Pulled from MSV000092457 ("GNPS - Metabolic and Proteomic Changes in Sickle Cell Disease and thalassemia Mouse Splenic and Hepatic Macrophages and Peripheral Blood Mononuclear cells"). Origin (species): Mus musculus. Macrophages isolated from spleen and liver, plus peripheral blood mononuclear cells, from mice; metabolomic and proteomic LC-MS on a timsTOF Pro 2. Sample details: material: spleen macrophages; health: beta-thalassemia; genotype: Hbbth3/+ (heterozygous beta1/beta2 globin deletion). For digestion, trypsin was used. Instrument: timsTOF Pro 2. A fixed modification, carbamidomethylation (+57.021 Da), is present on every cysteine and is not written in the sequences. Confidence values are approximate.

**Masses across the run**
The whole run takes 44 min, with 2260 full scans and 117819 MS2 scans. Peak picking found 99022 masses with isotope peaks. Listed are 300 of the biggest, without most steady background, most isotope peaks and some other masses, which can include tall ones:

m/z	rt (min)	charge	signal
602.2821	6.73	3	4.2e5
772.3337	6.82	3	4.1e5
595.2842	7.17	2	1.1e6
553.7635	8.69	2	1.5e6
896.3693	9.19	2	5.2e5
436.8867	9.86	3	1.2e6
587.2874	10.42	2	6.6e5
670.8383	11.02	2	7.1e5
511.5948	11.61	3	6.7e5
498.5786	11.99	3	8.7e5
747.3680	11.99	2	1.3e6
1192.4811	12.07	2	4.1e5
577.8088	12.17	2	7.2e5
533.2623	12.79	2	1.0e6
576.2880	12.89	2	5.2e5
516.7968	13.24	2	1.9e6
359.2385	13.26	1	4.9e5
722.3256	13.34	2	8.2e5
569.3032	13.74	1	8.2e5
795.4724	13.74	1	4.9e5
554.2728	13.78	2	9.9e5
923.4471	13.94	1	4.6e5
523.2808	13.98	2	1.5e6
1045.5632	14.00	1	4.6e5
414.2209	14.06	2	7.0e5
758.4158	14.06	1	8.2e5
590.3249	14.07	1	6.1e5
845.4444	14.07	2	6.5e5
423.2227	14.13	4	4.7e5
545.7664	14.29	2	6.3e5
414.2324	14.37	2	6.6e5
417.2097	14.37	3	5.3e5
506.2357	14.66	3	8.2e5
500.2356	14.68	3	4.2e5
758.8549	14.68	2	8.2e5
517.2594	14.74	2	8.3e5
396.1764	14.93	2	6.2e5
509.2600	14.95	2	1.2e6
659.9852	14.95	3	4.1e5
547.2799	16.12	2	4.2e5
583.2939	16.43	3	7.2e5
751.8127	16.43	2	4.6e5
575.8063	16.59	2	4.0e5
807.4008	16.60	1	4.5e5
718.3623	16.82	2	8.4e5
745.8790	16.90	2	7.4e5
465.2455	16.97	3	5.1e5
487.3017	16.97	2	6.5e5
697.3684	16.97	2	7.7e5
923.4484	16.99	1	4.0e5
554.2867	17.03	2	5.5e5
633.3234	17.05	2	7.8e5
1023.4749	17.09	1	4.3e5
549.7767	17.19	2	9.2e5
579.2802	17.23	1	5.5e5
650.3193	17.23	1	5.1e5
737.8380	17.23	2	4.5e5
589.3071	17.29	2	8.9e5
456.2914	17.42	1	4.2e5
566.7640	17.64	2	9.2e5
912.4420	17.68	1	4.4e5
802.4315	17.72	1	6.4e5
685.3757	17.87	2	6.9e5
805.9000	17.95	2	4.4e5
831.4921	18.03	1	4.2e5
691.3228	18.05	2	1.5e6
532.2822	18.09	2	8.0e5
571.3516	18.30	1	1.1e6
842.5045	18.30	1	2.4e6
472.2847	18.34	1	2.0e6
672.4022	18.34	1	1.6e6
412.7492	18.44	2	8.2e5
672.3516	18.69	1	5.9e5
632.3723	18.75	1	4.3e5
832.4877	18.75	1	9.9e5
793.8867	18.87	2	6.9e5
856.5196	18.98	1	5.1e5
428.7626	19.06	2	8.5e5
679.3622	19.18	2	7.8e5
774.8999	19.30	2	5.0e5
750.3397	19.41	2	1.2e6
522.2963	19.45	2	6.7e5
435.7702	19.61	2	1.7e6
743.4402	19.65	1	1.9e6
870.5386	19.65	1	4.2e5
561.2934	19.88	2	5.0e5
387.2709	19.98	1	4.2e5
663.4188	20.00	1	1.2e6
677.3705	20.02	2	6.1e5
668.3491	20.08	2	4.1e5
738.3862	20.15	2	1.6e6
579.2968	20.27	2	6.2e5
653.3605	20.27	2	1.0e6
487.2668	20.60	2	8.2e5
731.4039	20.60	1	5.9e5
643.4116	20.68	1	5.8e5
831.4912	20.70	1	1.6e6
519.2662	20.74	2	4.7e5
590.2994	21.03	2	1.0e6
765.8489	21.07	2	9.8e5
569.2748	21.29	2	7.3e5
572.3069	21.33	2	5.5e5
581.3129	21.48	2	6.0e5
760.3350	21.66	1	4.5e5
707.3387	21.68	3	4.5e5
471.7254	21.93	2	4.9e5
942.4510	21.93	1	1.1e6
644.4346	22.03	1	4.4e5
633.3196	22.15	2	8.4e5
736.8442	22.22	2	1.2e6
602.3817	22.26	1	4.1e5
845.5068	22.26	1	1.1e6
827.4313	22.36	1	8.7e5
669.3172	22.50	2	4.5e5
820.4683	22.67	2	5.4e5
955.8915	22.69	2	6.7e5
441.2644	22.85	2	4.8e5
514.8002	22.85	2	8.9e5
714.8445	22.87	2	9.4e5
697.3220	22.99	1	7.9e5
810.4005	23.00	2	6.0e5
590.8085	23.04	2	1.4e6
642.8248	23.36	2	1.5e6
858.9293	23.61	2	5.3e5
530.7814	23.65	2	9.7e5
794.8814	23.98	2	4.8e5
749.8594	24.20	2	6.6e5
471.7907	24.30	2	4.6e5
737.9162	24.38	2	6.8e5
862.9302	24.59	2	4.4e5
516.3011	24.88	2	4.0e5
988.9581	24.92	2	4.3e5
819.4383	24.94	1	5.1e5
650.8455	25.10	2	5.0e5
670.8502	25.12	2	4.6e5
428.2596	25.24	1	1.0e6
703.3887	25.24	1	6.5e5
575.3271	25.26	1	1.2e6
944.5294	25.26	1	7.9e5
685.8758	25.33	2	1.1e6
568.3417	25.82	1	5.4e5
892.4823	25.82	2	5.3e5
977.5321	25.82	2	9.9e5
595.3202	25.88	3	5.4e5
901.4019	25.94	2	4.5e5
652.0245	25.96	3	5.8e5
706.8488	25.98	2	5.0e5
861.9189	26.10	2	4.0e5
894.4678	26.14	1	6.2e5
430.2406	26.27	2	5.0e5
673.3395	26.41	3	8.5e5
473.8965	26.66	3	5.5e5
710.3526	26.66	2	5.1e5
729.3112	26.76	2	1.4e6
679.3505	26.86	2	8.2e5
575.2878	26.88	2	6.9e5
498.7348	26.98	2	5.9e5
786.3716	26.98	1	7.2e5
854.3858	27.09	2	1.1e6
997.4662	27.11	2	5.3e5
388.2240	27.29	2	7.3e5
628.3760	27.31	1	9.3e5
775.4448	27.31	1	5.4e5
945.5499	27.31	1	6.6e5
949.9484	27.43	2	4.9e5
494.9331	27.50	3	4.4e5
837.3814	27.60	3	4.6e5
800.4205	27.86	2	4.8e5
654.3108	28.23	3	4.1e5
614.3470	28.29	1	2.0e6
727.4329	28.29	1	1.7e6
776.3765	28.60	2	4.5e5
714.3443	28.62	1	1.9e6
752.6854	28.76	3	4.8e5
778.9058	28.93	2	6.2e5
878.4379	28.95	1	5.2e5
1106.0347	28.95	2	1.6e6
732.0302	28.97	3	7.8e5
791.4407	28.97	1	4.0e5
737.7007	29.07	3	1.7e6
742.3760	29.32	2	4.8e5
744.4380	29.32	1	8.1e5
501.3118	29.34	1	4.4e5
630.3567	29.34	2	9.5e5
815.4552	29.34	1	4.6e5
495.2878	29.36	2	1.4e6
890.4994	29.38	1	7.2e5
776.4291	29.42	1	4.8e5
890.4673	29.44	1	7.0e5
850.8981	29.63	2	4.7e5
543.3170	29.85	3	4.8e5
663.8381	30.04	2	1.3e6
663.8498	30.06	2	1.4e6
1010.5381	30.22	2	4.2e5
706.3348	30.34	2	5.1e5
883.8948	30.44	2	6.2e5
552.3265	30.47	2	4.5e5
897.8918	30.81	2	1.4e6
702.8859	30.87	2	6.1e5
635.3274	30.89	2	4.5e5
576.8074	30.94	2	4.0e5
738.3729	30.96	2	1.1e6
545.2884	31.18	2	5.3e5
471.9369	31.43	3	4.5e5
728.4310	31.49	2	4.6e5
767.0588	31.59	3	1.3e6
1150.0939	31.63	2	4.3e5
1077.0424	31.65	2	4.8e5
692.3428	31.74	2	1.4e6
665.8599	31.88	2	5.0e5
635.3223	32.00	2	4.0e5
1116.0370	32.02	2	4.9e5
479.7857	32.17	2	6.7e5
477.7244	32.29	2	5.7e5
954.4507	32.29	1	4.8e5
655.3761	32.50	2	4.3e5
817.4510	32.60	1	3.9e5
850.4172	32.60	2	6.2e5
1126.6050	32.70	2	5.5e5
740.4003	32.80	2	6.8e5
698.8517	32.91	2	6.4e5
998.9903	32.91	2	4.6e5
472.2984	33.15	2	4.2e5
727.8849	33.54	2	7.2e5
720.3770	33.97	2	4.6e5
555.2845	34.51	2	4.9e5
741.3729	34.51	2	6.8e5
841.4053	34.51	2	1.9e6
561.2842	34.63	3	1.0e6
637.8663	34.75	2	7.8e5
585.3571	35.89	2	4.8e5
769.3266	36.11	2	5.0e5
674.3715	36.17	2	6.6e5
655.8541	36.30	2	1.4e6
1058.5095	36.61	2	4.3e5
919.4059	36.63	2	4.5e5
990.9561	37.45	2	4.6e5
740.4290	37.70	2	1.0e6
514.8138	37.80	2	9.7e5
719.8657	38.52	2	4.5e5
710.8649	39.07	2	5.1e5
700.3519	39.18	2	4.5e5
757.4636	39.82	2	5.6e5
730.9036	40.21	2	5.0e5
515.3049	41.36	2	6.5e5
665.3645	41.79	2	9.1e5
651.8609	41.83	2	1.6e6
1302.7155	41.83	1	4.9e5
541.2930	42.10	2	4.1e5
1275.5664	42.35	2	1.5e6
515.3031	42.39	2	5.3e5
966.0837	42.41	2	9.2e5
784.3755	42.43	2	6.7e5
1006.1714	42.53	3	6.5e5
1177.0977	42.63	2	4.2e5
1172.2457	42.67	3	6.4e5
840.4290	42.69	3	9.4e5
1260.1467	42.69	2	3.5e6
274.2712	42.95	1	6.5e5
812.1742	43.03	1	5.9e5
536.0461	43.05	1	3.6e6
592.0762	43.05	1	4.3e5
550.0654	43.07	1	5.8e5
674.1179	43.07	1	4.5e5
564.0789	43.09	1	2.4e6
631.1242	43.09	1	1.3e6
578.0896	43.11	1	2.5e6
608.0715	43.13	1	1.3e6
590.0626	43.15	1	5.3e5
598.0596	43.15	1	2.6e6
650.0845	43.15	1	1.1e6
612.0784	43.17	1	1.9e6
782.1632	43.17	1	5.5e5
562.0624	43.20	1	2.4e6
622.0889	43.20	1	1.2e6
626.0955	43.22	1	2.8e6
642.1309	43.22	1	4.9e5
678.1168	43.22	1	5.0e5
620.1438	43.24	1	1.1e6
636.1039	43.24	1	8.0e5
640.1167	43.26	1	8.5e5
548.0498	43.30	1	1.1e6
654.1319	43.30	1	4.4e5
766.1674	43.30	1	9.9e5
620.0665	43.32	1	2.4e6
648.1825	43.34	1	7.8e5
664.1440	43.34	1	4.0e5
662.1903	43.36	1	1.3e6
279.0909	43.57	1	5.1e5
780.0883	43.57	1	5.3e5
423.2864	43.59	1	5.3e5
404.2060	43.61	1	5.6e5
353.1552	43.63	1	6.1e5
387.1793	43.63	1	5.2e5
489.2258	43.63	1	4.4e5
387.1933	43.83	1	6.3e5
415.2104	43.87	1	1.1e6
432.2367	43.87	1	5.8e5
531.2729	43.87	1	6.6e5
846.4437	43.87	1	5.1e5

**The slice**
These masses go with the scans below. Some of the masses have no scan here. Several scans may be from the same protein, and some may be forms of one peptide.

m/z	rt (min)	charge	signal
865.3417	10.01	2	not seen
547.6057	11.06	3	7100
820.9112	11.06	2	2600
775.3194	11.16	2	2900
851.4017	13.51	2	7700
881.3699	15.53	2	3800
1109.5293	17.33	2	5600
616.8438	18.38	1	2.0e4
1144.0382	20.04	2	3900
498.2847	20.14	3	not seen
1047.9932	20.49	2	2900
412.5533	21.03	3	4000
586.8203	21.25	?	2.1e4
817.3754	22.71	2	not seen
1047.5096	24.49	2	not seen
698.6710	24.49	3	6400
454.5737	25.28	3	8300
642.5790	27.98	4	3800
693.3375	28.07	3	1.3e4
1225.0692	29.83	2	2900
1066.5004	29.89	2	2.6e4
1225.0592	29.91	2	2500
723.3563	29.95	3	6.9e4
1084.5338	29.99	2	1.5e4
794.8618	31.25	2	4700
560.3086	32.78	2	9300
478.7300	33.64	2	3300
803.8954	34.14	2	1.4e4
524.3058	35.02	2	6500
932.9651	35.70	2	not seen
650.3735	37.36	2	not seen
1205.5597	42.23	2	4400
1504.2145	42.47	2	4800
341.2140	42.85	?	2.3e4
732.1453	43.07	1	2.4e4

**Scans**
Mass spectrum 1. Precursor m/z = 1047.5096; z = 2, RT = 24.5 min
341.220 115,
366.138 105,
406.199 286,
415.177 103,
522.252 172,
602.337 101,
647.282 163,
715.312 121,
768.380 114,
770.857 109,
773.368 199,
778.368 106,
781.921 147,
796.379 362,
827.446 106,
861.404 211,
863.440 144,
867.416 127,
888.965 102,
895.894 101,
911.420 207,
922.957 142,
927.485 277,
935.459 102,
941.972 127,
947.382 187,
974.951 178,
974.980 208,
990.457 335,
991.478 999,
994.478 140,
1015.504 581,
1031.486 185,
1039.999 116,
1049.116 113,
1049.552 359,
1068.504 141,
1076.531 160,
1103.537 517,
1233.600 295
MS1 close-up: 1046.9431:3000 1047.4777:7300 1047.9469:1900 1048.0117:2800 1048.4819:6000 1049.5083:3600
Candidate sequences:
#1 FGAQQDTIEIPEKDLM(+15.99)DK (90%)
Source protein: DNA replication licensing factor MCM2 (Mcm2, P97310)
Matched peaks:
y4	522.25
b6	647.28
y13-NH3(2+)	773.37
b14-NH3(2+)	778.37
b8	861.40
b9	990.46
y8	991.48
prec-CH4SO(2+)	1015.50
b10	1103.54
y10	1233.60

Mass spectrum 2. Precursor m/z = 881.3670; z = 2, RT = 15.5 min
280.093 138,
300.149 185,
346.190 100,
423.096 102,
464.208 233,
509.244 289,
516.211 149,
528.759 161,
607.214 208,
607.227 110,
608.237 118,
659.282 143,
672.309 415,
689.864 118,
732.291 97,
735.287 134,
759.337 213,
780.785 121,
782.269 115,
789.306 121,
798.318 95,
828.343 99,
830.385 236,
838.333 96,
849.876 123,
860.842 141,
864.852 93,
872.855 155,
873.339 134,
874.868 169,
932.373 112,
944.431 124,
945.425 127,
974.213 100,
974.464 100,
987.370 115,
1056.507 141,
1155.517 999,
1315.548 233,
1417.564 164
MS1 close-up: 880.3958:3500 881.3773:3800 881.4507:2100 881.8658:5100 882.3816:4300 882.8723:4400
Candidate sequences:
#1 AIDM(+15.99)CPNNASYYGNR (99%)
Source protein: DnaJ homolog subfamily C member 7 (Dnajc7, Q9QYI3)
Matched peaks:
b3	300.15
y3	346.19
y8-NH3(2+)	464.21
y4	509.24
b5	607.23
y5	672.31
y6	759.34
y13-NH3(2+)	780.79
y13(2+)	789.31
y7	830.39
prec-NH3(2+)	872.86
b8	932.37
y8	944.43
y10	1155.52
y11	1315.55

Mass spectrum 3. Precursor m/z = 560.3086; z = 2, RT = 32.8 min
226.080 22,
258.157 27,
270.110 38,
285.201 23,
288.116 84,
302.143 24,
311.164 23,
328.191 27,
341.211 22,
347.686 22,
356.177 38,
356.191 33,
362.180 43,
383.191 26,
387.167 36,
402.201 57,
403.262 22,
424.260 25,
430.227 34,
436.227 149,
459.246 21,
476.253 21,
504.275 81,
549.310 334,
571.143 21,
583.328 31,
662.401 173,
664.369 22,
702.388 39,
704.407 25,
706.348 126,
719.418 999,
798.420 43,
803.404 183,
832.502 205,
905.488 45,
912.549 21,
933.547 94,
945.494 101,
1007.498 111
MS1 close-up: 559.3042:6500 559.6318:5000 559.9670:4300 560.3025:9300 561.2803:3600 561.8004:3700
Candidate sequences:
#1 GETLGLIGFGR (99%)
Source protein: C-terminal-binding protein 2 (Ctbp2, P56546)
Matched peaks:
b3-H2O	270.11
b3	288.12
y3-NH3	362.18
b4-H2O	383.19
y4	436.23
y5	549.31
y6	662.40
y7-NH3	702.39
y7	719.42
y8	832.50
y9	933.55
b10	945.49

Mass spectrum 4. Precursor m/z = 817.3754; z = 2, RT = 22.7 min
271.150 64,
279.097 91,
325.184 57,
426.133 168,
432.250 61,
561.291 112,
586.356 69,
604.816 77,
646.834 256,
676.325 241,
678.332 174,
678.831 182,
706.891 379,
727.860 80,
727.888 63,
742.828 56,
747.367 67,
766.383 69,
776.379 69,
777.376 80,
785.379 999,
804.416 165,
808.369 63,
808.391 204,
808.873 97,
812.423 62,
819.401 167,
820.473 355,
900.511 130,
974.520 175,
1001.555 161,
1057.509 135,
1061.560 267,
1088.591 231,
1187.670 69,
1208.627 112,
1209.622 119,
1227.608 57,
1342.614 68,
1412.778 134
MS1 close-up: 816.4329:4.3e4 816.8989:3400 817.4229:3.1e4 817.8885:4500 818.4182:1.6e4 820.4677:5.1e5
Candidate sequences:
#1 DYM(+15.99)FSGLKDETVGR (99%)
Source protein: Protein XRP2 (Rp2, Q9EPK2)
Matched peaks:
b2	279.10
b3	426.13
y4	432.25
y5	561.29
y11(2+)	604.82
y6	676.33
y12(2+)	678.33
y12(2+) iso1	678.83
prec-CH4SO(2+)	785.38
y7	804.42
prec-H2O(2+)	808.37
prec-NH3(2+)	808.87
y9	974.52
y10	1061.56
y11	1208.63
y11 iso1	1209.62

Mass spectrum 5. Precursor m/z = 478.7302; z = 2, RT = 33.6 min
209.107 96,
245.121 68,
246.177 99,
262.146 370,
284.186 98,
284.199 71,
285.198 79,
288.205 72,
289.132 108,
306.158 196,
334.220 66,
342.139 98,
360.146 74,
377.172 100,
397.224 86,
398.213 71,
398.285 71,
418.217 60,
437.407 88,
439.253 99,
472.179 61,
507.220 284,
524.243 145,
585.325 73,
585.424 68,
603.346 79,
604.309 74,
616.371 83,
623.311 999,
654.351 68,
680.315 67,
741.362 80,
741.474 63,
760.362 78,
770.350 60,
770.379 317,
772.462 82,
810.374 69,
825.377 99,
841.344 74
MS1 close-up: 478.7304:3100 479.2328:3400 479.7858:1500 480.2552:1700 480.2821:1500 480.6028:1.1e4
Candidate sequences:
#1 WFVFDSR (99%)
Source protein: TBC1 domain family member 2B (Tbc1d2b, Q3U0J8)
Matched peaks:
y2-NH3	245.12
y2	262.15
a2	306.16
y3-NH3	360.15
y3	377.17
y4-NH3	507.22
y4	524.24
y5	623.31
y6	770.38

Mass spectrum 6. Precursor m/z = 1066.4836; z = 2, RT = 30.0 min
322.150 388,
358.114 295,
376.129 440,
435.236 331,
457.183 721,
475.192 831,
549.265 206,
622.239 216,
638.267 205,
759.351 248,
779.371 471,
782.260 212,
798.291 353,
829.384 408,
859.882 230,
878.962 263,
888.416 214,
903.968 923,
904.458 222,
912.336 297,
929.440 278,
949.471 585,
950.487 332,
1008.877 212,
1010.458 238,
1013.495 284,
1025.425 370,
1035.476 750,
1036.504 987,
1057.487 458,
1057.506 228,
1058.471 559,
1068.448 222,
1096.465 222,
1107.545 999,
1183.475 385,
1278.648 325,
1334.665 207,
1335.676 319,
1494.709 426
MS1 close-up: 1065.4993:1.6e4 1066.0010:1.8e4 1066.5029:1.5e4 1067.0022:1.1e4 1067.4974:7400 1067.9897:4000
Candidate sequences:
#1 NCTVYCGGIASGLTDQLM(+15.99)R (99%)
Source protein: Nucleolysin TIAR (Tial1, P70318)
Matched peaks:
y2	322.15
b3-H2O	358.11
b3	376.13
y3	435.24
b4-H2O	457.18
b4	475.19
b5	638.27
y6	779.37
b6	798.29
y15(2+)	829.38
b8	912.34
y17(2+)	929.44
y8	949.47
b9	1025.43
y9	1036.50
prec-H2O(2+)	1057.49
b10	1096.47
y10	1107.55
b11	1183.48
y13	1334.67
y13 iso1	1335.68
y14	1494.71

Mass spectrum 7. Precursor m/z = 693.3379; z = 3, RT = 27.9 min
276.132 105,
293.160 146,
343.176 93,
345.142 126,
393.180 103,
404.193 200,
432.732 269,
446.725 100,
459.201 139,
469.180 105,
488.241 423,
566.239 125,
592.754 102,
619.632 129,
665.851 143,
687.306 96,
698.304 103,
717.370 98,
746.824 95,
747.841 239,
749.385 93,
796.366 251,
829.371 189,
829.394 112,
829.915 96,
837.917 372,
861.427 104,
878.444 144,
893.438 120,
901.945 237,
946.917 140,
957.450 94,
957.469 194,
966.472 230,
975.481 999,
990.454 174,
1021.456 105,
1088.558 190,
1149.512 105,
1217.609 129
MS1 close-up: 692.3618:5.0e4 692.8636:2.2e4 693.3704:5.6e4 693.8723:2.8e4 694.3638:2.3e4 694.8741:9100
Against scan 1, the neutral mass is about 16.01 Da lighter. Shared peaks include scan 1's b9. Moved by the same mass: that scan's y8 to 975.48, y10 to 1217.61.
Candidate sequences:
#1 FGAQQDTIEIPEKDLMDK (99%)
Source protein: DNA replication licensing factor MCM2 (Mcm2, P97310)
Matched peaks:
b3	276.13
int. QDT	345.14
y3	393.18
b4	404.19
y8(2+)	488.24
y11(2+)	665.85
y6	749.39
y14-NH3(2+)	829.39
y14(2+)	837.92
y15-NH3(2+)	893.44
y15(2+)	901.95
b17-H2O(2+)	957.45
y8-H2O	957.47
y8	975.48
b9	990.45
y9	1088.56
y10	1217.61

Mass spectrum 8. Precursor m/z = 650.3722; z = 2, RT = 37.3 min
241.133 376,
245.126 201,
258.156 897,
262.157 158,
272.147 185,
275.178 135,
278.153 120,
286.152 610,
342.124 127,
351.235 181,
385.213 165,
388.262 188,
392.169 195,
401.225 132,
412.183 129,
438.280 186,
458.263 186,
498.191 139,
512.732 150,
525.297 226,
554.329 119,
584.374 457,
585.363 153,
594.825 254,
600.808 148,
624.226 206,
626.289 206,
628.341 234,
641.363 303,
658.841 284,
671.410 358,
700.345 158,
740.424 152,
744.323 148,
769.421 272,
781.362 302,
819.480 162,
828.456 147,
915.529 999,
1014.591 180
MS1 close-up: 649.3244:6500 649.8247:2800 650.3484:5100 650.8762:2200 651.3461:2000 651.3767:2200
Candidate sequences:
#1 WVVPFSPVIQK (98%)
Source protein: Baculoviral IAP repeat-containing protein 1b (Naip2, Q9QUK4)
Matched peaks:
int. PF	245.13
a2	258.16
b2	286.15
y3	388.26
y7-NH3(2+)	401.23
y8(2+)	458.26
y5	584.37
prec-H2O(2+)	641.36
y6	671.41
y8	915.53
y9	1014.59

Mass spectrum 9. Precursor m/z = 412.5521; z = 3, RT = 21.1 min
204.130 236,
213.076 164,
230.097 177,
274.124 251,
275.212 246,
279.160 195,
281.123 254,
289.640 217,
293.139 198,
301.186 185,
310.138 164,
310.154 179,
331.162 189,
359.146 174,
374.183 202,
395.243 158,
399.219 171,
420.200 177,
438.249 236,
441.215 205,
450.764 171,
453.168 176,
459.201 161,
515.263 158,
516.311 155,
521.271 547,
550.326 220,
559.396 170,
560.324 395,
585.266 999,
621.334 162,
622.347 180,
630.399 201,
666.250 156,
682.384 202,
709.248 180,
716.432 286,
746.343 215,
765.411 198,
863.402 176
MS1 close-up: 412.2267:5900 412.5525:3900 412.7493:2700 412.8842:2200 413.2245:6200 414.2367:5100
Candidate sequences:
#1 (-17.03)-QM(+15.99)VIDVLHPGK (90%)
Source protein: Small ribosomal subunit protein eS24 (Rps24, P62849)
Matched peaks:
y2	204.13
y3	301.19
y4	438.25
y7	765.41

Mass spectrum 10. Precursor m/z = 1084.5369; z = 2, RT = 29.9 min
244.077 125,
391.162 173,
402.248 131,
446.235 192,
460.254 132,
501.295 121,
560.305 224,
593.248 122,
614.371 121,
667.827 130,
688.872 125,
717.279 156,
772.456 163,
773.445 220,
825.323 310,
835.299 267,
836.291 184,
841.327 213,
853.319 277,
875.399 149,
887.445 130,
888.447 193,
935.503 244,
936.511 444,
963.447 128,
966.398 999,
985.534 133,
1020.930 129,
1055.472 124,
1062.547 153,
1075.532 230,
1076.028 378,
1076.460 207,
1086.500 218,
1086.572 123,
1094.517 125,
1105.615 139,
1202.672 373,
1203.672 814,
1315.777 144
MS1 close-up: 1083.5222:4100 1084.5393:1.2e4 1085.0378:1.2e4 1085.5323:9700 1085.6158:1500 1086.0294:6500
Candidate sequences:
#1 CQ(-17.03)EEVSHIPAVYPGAFRPK (35%)
#2 anything else (65%)
Source protein: H-2 class II histocompatibility antigen gamma chain (Cd74, P04441), if the peptide is right
Matched peaks:
a2	244.08
y7	772.46
a7	825.32
b7-H2O	835.30
b7-NH3	836.29
b7	853.32
y8	935.50
b8	966.40
prec-H2O(2+)	1075.53
prec-NH3(2+)	1076.03
y10	1105.62
y11	1202.67
y12	1315.78

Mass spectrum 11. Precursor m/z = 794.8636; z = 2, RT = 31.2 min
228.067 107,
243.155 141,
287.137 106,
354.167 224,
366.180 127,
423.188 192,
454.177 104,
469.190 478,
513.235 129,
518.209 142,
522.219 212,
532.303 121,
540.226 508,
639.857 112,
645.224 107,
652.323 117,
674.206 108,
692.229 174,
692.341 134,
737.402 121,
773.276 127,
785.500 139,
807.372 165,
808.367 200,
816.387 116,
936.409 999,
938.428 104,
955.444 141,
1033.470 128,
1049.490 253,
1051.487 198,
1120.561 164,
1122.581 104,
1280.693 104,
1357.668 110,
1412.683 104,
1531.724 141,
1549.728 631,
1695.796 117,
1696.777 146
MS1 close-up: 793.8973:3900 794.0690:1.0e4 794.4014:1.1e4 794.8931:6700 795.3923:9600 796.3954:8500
Candidate sequences:
#1 (-17.03)-QLEDAIEDCTNAVK (99%)
Source protein: DnaJ homolog subfamily C member 7 (Dnajc7, Q9QYI3)
Matched peaks:
int. TNA	287.14
b3	354.17
b4	469.19
b5-H2O	522.22
y5	532.30
b5	540.23
y6	692.34
y7	807.37
y8	936.41
y9	1049.49

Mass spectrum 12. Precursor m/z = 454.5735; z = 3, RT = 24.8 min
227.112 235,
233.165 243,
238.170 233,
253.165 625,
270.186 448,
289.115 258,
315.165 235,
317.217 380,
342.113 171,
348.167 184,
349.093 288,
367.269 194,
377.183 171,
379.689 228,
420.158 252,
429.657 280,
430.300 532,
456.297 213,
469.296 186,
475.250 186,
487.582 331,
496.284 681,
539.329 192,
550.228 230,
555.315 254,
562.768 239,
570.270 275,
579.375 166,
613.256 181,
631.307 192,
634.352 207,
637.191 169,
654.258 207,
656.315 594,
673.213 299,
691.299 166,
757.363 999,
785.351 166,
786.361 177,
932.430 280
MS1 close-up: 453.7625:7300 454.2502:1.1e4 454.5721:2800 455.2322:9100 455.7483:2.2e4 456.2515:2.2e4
Candidate sequences:
#1 LRPECEFLLGK (99%)
Source protein: Baculoviral IAP repeat-containing protein 1b (Naip2, Q9QUK4)
Matched peaks:
b2-NH3	253.17
y3	317.22
y4	430.30
b4	496.28
int. CEFL	550.23
b5	656.32
a6	757.36
b6	785.35
b7	932.43

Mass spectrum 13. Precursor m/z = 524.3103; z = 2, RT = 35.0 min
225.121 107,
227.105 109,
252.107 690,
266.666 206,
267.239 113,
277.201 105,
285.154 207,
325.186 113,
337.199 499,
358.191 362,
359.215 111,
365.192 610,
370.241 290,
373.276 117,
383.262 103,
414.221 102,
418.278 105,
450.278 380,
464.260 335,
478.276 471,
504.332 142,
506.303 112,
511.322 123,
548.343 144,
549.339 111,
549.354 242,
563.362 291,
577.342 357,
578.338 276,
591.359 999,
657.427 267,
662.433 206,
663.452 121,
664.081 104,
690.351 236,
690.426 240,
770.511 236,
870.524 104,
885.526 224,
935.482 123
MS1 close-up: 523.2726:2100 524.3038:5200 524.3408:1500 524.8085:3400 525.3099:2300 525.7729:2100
Candidate sequences:
#1 GGHIILVPEL (99%)
Source protein: E3 ubiquitin-protein ligase RNF13 (Rnf13, O54965)
Matched peaks:
b3	252.11
a4	337.20
b4	365.19
a5	450.28
b5	478.28
a6	563.36
b6	591.36
a7	662.43
b7	690.43

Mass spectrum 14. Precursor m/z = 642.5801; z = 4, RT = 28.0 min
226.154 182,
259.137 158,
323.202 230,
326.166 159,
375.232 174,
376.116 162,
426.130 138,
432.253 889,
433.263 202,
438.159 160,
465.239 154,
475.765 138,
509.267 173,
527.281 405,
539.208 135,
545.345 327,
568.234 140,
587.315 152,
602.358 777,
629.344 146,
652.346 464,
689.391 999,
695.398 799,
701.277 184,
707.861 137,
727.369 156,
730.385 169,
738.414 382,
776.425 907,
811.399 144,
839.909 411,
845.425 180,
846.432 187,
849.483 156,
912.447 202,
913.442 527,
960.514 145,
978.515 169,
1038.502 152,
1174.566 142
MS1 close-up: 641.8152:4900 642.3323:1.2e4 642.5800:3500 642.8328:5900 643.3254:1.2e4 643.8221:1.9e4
Candidate sequences:
#1 KPTEAPPKEPLDMEDLSSGLGVTR (99%)
Source protein: a variant or close relative of H-2 class II histocompatibility antigen gamma chain (Cd74, P04441)
Matched peaks:
b2	226.15
y2-NH3	259.14
y3	375.23
int. DME	376.12
y4	432.25
b5-H2O	509.27
b5	527.28
y5	545.35
y6	602.36
b12(2+)	652.35
y7	689.39
int. PLDMED	701.28
y8	776.43
b15(2+)	839.91
b8	849.48
b9-H2O	960.51
b9	978.52

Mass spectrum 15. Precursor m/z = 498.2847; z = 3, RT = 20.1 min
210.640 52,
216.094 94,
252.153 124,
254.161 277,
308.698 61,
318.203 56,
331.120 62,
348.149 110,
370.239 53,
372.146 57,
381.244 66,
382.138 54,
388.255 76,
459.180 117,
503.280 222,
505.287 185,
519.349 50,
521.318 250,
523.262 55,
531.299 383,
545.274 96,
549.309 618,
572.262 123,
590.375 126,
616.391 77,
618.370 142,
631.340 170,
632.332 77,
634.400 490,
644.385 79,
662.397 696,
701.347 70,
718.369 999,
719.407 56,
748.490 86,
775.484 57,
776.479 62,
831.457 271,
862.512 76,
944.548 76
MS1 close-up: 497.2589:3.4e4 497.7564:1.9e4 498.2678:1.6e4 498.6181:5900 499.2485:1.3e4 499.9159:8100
Candidate sequences: none found

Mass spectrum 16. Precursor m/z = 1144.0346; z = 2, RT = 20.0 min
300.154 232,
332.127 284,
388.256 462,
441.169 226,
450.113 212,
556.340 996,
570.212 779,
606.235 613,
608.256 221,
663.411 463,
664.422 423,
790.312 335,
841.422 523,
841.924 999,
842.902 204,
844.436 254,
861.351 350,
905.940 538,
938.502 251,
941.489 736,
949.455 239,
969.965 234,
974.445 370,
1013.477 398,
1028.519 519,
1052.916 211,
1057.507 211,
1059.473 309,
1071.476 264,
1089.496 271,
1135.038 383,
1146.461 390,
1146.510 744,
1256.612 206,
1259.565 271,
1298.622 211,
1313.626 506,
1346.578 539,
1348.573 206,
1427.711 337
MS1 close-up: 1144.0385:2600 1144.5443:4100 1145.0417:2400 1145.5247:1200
Candidate sequences:
#1 SSSSGAEPSALGGGGGSPGACPALGAK (99%)
Source protein: Reticulon-3 (Rtn3, Q9ES97)
Matched peaks:
y4	388.26
y6	556.34
b7	606.24
b9	790.31
y20(2+)	841.42
y20(2+) iso1	841.92
y9	844.44
b10	861.35
y21(2+)	905.94
y10	941.49
y23(2+)	969.97
b11	974.45
y24(2+)	1013.48
y11	1028.52
prec-H2O(2+)	1135.04
y15	1256.61
b16	1259.57
y16	1313.63
b17	1346.58

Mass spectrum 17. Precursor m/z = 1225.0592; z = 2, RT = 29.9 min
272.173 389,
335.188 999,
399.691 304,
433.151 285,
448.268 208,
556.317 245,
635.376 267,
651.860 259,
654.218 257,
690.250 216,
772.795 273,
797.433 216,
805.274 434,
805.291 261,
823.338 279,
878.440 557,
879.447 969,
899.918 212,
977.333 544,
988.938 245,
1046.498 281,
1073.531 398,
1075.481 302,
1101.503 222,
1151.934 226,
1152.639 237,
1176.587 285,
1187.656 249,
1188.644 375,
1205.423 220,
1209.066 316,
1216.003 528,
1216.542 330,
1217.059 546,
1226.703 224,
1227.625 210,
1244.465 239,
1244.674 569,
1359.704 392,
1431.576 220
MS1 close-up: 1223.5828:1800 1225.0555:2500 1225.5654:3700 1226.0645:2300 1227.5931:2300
Candidate sequences:
#1 TEDSEQDGDLDGPVIDESVLSTK (90%)
Source protein: Terminal uridylyltransferase 7 (Tut7, Q5BLK4)
Matched peaks:
y3	335.19
b4	433.15
b6	690.25
b7	805.29
y8	878.44
b9	977.33
y21-NH3(2+)	1101.50
y11	1187.66
b11	1205.42
prec-NH3(2+)	1216.54
y12-NH3	1227.63
b12-H2O	1244.47
y12	1244.67
y13	1359.70

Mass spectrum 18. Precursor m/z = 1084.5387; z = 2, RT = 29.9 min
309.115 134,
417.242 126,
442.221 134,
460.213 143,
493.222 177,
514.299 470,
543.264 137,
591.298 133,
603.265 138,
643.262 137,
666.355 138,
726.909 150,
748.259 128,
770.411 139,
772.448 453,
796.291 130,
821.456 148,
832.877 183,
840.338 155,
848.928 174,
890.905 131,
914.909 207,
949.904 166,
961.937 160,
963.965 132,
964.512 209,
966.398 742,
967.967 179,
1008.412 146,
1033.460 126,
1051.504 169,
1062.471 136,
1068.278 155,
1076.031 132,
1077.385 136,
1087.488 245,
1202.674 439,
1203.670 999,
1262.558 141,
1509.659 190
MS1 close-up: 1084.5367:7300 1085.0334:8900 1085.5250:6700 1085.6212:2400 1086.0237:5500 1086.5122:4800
Candidate sequences:
#1 CQ(-17.03)EEVSHIPAVYPGAFRPK (35%)
#2 anything else (65%)
Source protein: H-2 class II histocompatibility antigen gamma chain (Cd74, P04441), if the peptide is right
Matched peaks:
y13(2+)	726.91
y7	772.45
b8	966.40
prec-NH3(2+)	1076.03
y11	1202.67

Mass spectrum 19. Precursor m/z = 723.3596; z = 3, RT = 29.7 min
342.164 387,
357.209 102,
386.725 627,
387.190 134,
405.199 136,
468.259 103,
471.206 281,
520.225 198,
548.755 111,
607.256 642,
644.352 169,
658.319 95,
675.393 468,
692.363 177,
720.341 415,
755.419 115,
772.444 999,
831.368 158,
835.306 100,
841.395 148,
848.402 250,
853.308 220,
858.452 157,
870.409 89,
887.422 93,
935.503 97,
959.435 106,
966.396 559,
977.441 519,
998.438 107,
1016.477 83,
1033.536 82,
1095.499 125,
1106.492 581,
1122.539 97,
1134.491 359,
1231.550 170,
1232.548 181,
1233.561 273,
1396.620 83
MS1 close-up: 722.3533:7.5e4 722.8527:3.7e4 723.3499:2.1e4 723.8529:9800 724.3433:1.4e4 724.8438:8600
Candidate sequences:
#1 CQ(-17.03)EEVSHIPAVYPGAFRPK (35%)
#2 anything else (65%)
Source protein: H-2 class II histocompatibility antigen gamma chain (Cd74, P04441), if the peptide is right
Matched peaks:
y7(2+)	386.73
y8(2+)	468.26
y6	675.39
y7-NH3	755.42
y7	772.44
b7-H2O	835.31
b7	853.31
y8	935.50
b8	966.40
a10	1106.49
b10	1134.49
b11	1233.56
b12	1396.62

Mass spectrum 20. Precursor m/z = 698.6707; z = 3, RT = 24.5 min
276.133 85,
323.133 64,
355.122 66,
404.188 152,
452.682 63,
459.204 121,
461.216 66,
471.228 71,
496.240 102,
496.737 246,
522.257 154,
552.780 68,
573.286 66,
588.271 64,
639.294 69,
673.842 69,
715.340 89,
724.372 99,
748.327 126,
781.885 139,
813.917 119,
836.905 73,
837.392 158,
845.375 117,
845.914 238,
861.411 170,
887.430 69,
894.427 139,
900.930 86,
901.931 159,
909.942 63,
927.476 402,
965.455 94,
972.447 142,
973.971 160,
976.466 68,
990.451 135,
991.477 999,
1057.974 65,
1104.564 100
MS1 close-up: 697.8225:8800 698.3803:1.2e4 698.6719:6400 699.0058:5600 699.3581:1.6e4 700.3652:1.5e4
The same neutral mass as scan 1, at another charge and at about the same time. The peaks in common include scan 1's b8, b9, y4 and y8.
Candidate sequences:
#1 FGAQQDTIEIPEKDLM(+15.99)DK (99%)
Source protein: DNA replication licensing factor MCM2 (Mcm2, P97310)
Matched peaks:
b3	276.13
b4	404.19
y8(2+)	496.24
y4	522.26
y9(2+)	552.78
y5-CH4SO	573.29
y11(2+)	673.84
y12(2+)	724.37
b7	748.33
y13(2+)	781.89
y14-CH4SO(2+)	813.92
y14-H2O(2+)	836.91
y14-NH3(2+)	837.39
y14(2+)	845.91
b8	861.41
y7	894.43
y15-H2O(2+)	900.93
y15(2+)	909.94
y8-CH4SO	927.48
b17-H2O(2+)	965.46
b9-H2O	972.45
y17(2+)	973.97
b9	990.45
y8	991.48
y9	1104.56

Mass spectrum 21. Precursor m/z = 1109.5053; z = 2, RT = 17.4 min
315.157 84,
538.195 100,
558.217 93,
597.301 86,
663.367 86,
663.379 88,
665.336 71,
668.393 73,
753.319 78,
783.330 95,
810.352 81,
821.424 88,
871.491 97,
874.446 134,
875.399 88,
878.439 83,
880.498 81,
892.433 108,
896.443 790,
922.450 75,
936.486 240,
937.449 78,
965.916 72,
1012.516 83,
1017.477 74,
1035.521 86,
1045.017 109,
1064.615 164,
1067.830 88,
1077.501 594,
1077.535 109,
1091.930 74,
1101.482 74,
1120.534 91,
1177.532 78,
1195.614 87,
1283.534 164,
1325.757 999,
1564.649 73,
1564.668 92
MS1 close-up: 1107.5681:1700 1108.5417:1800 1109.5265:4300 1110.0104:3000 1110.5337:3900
Candidate sequences:
#1 (+42.01)-AM(+15.99)NYSAKDEVDGGPAGPPGGAAK (60%)
#2 anything else (40%)
Source protein: Cell cycle control protein 50A (Tmem30a, Q8VEK0), if the peptide is right
Matched peaks:
b4	538.20
y20(2+)	922.45
y12	936.49
prec-CH4SO(2+)	1077.50
b15	1564.65

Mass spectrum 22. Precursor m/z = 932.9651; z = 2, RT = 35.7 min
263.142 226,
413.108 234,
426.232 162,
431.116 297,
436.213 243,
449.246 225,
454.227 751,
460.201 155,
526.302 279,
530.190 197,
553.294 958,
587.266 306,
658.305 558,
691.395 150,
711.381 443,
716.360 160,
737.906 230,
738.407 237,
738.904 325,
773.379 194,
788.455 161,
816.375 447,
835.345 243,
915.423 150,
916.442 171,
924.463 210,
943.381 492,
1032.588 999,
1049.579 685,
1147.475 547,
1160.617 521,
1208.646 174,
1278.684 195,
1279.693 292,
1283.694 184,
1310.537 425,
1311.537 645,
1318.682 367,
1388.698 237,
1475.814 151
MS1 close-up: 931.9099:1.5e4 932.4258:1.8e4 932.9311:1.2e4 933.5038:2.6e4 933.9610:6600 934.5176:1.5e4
Candidate sequences:
#1 TSSDPVAGTPQIPHTLPF (90%)
Source protein: Receptor-interacting serine/threonine-protein kinase 3 (Ripk3, Q9QZL0)
Matched peaks:
y2	263.14
int. PVAGT	426.23
b6	587.27
b7	658.31
y6	711.38
y14(2+)	737.91
y14(2+) iso1	738.41
y14(2+) iso2	738.90
b9	816.38
prec-NH3(2+)	924.46
y9	1049.58
y12	1278.68
y12 iso1	1279.69

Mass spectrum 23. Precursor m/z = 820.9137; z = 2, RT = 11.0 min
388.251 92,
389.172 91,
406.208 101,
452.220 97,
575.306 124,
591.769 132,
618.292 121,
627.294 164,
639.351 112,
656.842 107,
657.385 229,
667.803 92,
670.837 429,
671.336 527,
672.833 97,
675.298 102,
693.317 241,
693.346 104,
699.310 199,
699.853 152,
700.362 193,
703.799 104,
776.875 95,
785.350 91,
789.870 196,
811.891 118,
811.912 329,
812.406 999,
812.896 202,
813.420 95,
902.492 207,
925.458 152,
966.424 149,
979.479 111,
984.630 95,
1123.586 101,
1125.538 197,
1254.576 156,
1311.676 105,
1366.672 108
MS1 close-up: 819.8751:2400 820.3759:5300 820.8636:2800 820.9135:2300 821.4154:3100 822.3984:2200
Candidate sequences:
#1 ELSSGQHSGTPTALQK (90%)
Source protein: Isoform 4 of cAMP-dependent protein kinase catalytic subunit beta (Prkacb, P68181-4)
Matched peaks:
y3	388.25
y11-H2O(2+)	575.31
b12(2+)	591.77
b13-H2O(2+)	618.29
b13(2+)	627.29
y6	657.39
y14(2+)	699.85
prec-H2O(2+)	811.91
prec-NH3(2+)	812.41
y9	902.49
b10-H2O	966.42
y13	1311.68
b14	1366.67

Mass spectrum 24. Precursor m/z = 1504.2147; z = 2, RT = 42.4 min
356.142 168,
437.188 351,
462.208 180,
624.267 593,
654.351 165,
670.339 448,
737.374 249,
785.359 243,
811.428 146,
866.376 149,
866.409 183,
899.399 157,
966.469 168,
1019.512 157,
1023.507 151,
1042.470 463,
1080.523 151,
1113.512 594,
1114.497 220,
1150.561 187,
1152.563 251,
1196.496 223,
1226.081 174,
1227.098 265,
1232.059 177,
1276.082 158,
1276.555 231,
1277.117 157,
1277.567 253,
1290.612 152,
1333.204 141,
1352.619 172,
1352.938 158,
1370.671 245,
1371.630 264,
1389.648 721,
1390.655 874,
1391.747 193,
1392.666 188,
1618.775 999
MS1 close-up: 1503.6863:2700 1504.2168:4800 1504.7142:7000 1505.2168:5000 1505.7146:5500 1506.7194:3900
Candidate sequences:
#1 DVDVQIDQEAYLPEEIAGGVEIYNGDR (90%)
Source protein: V-type proton ATPase subunit E 1 (Atp6v1e1, P50518)
Matched peaks:
int. PEE	356.14
y5	624.27
b6	670.34
b7	785.36
y7	866.41
b9	1042.47
b10	1113.51
y11	1150.56
y22(2+)	1226.08
b11	1276.56
b11 iso1	1277.57
b12-H2O	1371.63
b12	1389.65
b12 iso1	1390.66
y13	1392.67
y15	1618.78

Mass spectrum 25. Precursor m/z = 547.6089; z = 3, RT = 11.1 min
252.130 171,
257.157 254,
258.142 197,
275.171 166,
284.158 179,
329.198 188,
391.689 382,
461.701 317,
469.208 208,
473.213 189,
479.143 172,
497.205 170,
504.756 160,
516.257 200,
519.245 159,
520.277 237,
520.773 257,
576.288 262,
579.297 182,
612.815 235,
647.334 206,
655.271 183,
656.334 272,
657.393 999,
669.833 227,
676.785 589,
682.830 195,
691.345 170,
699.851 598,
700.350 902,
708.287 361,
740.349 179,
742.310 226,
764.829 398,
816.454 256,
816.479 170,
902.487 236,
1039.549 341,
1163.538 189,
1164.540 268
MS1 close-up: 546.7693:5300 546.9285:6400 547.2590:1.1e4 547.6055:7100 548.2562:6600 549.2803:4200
The same neutral mass as scan 23, in a different charge state and at about the same time. Recurring here: that scan's y6, y9 and y14(2+).
Candidate sequences:
#1 ELSSGQHSGTPTALQK (90%)
Source protein: Isoform 4 of cAMP-dependent protein kinase catalytic subunit beta (Prkacb, P68181-4)
Matched peaks:
y2-NH3	258.14
y2	275.17
y6(2+)	329.20
y10(2+)	520.28
y12(2+)	612.82
y13-H2O(2+)	647.33
y13(2+)	656.33
y6	657.39
y14(2+)	699.85
y14(2+) iso1	700.35
y9	902.49
y10	1039.55

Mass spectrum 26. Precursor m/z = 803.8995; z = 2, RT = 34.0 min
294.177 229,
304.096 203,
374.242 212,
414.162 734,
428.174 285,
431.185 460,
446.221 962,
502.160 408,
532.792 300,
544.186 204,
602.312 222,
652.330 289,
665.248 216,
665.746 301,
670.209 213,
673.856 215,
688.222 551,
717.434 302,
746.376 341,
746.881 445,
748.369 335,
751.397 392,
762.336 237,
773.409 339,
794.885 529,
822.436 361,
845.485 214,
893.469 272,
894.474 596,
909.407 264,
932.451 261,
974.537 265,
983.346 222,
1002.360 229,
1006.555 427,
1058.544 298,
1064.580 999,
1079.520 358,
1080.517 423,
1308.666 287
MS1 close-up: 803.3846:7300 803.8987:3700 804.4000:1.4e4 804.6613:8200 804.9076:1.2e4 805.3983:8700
Candidate sequences:
#1 NPSDQPFQDVALFK selected as M+1 (55%)
#2 anything else (45%)
Source protein: Baculoviral IAP repeat-containing protein 1b (Naip2, Q9QUK4), if the peptide is right
Matched peaks:
y2	294.18
b4	414.16
int. PSDQ	428.17
y9(2+)	532.79
y13(2+)	746.38
y13(2+) iso1	746.88
prec-NH3(2+)	794.89
y9	1064.58

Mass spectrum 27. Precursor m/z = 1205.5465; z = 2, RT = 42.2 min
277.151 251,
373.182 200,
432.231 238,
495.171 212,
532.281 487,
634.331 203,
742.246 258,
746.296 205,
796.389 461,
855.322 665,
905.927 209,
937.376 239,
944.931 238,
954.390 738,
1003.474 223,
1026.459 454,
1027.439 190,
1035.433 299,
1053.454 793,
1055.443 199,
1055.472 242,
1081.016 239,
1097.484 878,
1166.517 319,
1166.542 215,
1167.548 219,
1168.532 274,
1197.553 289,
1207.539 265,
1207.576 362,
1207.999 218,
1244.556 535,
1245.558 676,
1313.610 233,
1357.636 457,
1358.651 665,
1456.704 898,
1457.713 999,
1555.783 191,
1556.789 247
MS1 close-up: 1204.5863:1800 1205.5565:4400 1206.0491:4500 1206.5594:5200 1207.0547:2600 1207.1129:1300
Candidate sequences:
#1 YSDESCLVVLFADDYTTANAR (99%)
Source protein: Protein XRP2 (Rp2, Q9EPK2)
Matched peaks:
b4	495.17
y5	532.28
b6	742.25
y7	796.39
b7	855.32
b8	954.39
y9	1026.46
b9-H2O	1035.43
b9	1053.45
y10	1097.48
b10	1166.54
b10 iso1	1167.55
y11	1244.56
y11 iso1	1245.56
b11	1313.61
y12	1357.64
y13	1456.70
y13 iso1	1457.71
y14	1555.78
y14 iso1	1556.79

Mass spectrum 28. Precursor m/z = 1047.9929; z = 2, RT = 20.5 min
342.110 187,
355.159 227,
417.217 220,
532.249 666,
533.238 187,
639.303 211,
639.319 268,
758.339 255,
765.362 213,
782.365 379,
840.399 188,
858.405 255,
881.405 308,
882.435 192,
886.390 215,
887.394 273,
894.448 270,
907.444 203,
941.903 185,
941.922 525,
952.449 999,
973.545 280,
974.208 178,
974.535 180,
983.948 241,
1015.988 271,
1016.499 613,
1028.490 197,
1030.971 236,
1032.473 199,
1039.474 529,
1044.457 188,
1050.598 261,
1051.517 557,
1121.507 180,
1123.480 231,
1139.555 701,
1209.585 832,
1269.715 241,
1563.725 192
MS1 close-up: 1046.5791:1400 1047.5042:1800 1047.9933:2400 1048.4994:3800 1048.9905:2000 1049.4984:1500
Candidate sequences:
#1 LVGM(+15.99)DPEQASVANQSDYVR (99%)
Source protein: Palmitoyltransferase ZDHHC20 (Zdhhc20, Q5Y5T1)
Matched peaks:
int. PEQ	355.16
b4	417.22
b5	532.25
y5	639.30
b7	758.34
y14(2+)	782.37
a8	858.41
y7	881.41
b8	886.39
y17(2+)	941.92
y8	952.45
prec-CH4SO(2+)	1015.99
prec-CH4SO(2+) iso1	1016.50
prec-NH3(2+)	1039.47
b10	1044.46
y9	1051.52
y10-NH3	1121.51
y11	1209.59
y14	1563.73

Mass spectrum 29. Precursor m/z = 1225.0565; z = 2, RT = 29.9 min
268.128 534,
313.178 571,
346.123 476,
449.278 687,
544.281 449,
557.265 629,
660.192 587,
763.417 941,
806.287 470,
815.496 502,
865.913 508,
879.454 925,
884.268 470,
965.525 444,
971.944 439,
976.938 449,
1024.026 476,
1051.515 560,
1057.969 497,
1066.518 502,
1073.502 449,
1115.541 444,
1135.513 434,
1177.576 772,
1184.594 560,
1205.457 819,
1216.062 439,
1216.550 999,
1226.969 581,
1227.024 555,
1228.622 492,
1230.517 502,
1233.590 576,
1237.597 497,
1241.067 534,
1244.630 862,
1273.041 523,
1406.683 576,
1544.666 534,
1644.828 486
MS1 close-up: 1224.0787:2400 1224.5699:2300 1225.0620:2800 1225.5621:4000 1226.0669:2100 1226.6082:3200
Candidate sequences:
#1 TEDSEQDGDLDGPVIDESVLSTK (60%)
#2 anything else (40%)
Source protein: Terminal uridylyltransferase 7 (Tut7, Q5BLK4), if the peptide is right
Matched peaks:
b3	346.12
y7	763.42
b11	1205.46
prec-H2O(2+)	1216.06
prec-NH3(2+)	1216.55
y16	1644.83

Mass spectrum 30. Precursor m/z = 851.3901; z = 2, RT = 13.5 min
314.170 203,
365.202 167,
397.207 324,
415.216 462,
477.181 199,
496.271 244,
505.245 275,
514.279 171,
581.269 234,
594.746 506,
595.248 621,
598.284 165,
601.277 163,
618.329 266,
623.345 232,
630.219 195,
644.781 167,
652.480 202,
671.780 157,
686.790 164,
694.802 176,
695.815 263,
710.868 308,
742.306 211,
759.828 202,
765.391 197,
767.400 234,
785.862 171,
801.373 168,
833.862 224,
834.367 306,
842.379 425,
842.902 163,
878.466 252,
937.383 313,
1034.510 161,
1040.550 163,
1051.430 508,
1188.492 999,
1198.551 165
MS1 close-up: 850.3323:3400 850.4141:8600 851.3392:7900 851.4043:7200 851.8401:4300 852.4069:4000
Candidate sequences:
#1 AIETVHNLCCNENK (99%)
Source protein: Negative elongation factor D (Nelfcd, Q922L6)
Matched peaks:
b3	314.17
b4-H2O	397.21
b4	415.22
b5-H2O	496.27
b5	514.28
y9(2+)	594.75
y9(2+) iso1	595.25
y11(2+)	694.80
b7	765.39
prec-H2O(2+)	842.38
b8	878.47
y7	937.38
y8	1051.43
y9	1188.49
b10	1198.55

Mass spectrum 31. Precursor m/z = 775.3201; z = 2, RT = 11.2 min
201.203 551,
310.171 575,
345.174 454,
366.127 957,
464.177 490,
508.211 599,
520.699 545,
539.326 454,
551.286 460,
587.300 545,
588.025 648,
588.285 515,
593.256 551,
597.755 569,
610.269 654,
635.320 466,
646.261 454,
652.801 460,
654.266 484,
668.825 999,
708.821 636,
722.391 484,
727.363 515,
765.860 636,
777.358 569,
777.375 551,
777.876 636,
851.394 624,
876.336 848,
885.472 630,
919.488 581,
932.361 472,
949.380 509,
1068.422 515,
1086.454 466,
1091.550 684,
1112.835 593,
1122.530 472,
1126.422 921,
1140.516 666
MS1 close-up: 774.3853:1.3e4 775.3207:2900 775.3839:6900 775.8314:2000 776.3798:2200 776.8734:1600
Candidate sequences:
#1 YSDVHNCSYNYK (90%)
Source protein: AN1-type zinc finger protein 6 (Zfand6, Q9DCH6)
Matched peaks:
y2	310.17
b3	366.13
b7	876.34
y8-NH3	1068.42
b9	1126.42

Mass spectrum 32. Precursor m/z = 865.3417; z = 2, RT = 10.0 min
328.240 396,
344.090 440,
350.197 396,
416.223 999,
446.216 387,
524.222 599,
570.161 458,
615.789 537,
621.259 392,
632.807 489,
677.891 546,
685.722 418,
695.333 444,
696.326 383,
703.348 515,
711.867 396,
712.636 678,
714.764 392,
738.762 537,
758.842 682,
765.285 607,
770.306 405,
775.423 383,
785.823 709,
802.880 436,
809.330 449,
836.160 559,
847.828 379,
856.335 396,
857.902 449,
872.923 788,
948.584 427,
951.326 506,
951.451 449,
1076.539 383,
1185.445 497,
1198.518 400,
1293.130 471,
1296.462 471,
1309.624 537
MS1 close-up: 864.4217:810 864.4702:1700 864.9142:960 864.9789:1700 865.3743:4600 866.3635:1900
Candidate sequences:
#1 SSQCSACGETVM(+15.99)PGSR (55%)
#2 anything else (45%)
Source protein: Four and a half LIM domains protein 3 (Fhl3, Q9R059), if the peptide is right
Matched peaks:
y4	416.22
prec-H2O(2+)	856.34
b12-H2O	1296.46

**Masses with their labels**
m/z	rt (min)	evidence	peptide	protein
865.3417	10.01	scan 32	SSQCSACGETVM(+15.99)PGSR (uncertain)	Fhl3, if the peptide is right
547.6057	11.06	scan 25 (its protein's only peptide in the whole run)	ELSSGQHSGTPTALQK	Prkacb (rests on one peptide)
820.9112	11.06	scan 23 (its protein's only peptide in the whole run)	ELSSGQHSGTPTALQK	Prkacb (rests on one peptide)
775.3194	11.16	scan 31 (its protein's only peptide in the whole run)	YSDVHNCSYNYK	Zfand6 (rests on one peptide)
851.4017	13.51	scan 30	AIETVHNLCCNENK	Nelfcd
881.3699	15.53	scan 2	AIDM(+15.99)CPNNASYYGNR	Dnajc7
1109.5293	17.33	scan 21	(+42.01)-AM(+15.99)NYSAKDEVDGGPAGPPGGAAK (uncertain)	Tmem30a, if the peptide is right
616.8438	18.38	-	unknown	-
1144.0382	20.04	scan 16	SSSSGAEPSALGGGGGSPGACPALGAK	Rtn3
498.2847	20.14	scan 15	unknown	-
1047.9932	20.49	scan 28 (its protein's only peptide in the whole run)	LVGM(+15.99)DPEQASVANQSDYVR	Zdhhc20 (rests on one peptide)
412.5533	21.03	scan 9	(-17.03)-QM(+15.99)VIDVLHPGK	Rps24
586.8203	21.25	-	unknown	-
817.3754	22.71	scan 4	DYM(+15.99)FSGLKDETVGR	Rp2
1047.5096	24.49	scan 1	FGAQQDTIEIPEKDLM(+15.99)DK	Mcm2
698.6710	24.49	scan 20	FGAQQDTIEIPEKDLM(+15.99)DK	Mcm2
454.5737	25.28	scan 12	LRPECEFLLGK	Naip2
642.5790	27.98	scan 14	KPTEAPPKEPLDMEDLSSGLGVTR	a variant or close relative of Cd74
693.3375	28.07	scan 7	FGAQQDTIEIPEKDLMDK	Mcm2
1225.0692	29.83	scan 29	TEDSEQDGDLDGPVIDESVLSTK (uncertain)	Tut7, if the peptide is right
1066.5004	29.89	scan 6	NCTVYCGGIASGLTDQLM(+15.99)R	Tial1
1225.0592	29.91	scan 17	TEDSEQDGDLDGPVIDESVLSTK	Tut7
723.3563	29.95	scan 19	CQ(-17.03)EEVSHIPAVYPGAFRPK (only a guess)	Cd74, if the peptide is right
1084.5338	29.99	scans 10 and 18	CQ(-17.03)EEVSHIPAVYPGAFRPK (only a guess)	Cd74, if the peptide is right
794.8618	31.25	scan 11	(-17.03)-QLEDAIEDCTNAVK	Dnajc7
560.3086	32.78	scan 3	GETLGLIGFGR	Ctbp2
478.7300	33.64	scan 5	WFVFDSR	Tbc1d2b
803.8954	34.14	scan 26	NPSDQPFQDVALFK selected as M+1 (uncertain)	Naip2, if the peptide is right
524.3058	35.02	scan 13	GGHIILVPEL	Rnf13
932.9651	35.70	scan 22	TSSDPVAGTPQIPHTLPF	Ripk3
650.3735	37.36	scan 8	WVVPFSPVIQK	Naip2
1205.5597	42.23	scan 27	YSDESCLVVLFADDYTTANAR	Rp2
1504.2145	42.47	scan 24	DVDVQIDQEAYLPEEIAGGVEIYNGDR	Atp6v1e1
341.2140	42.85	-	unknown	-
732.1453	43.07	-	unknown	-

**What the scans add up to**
- Scans 2 and 11: 2 peptides of DnaJ homolog subfamily C member 7 (Dnajc7, Q9QYI3). These scans cover residues 54-68 and 309-322 of its 494 residues.
- Scans 4 and 27: 2 peptides of Protein XRP2 (Rp2, Q9EPK2). These scans cover residues 36-49 and 228-248 of its 347 residues.
- Scans 8 and 12: 2 peptides of Baculoviral IAP repeat-containing protein 1b (Naip2, Q9QUK4). These scans cover residues 120-130 and 1437-1447 of its 1447 residues. Scan 26 may belong here too.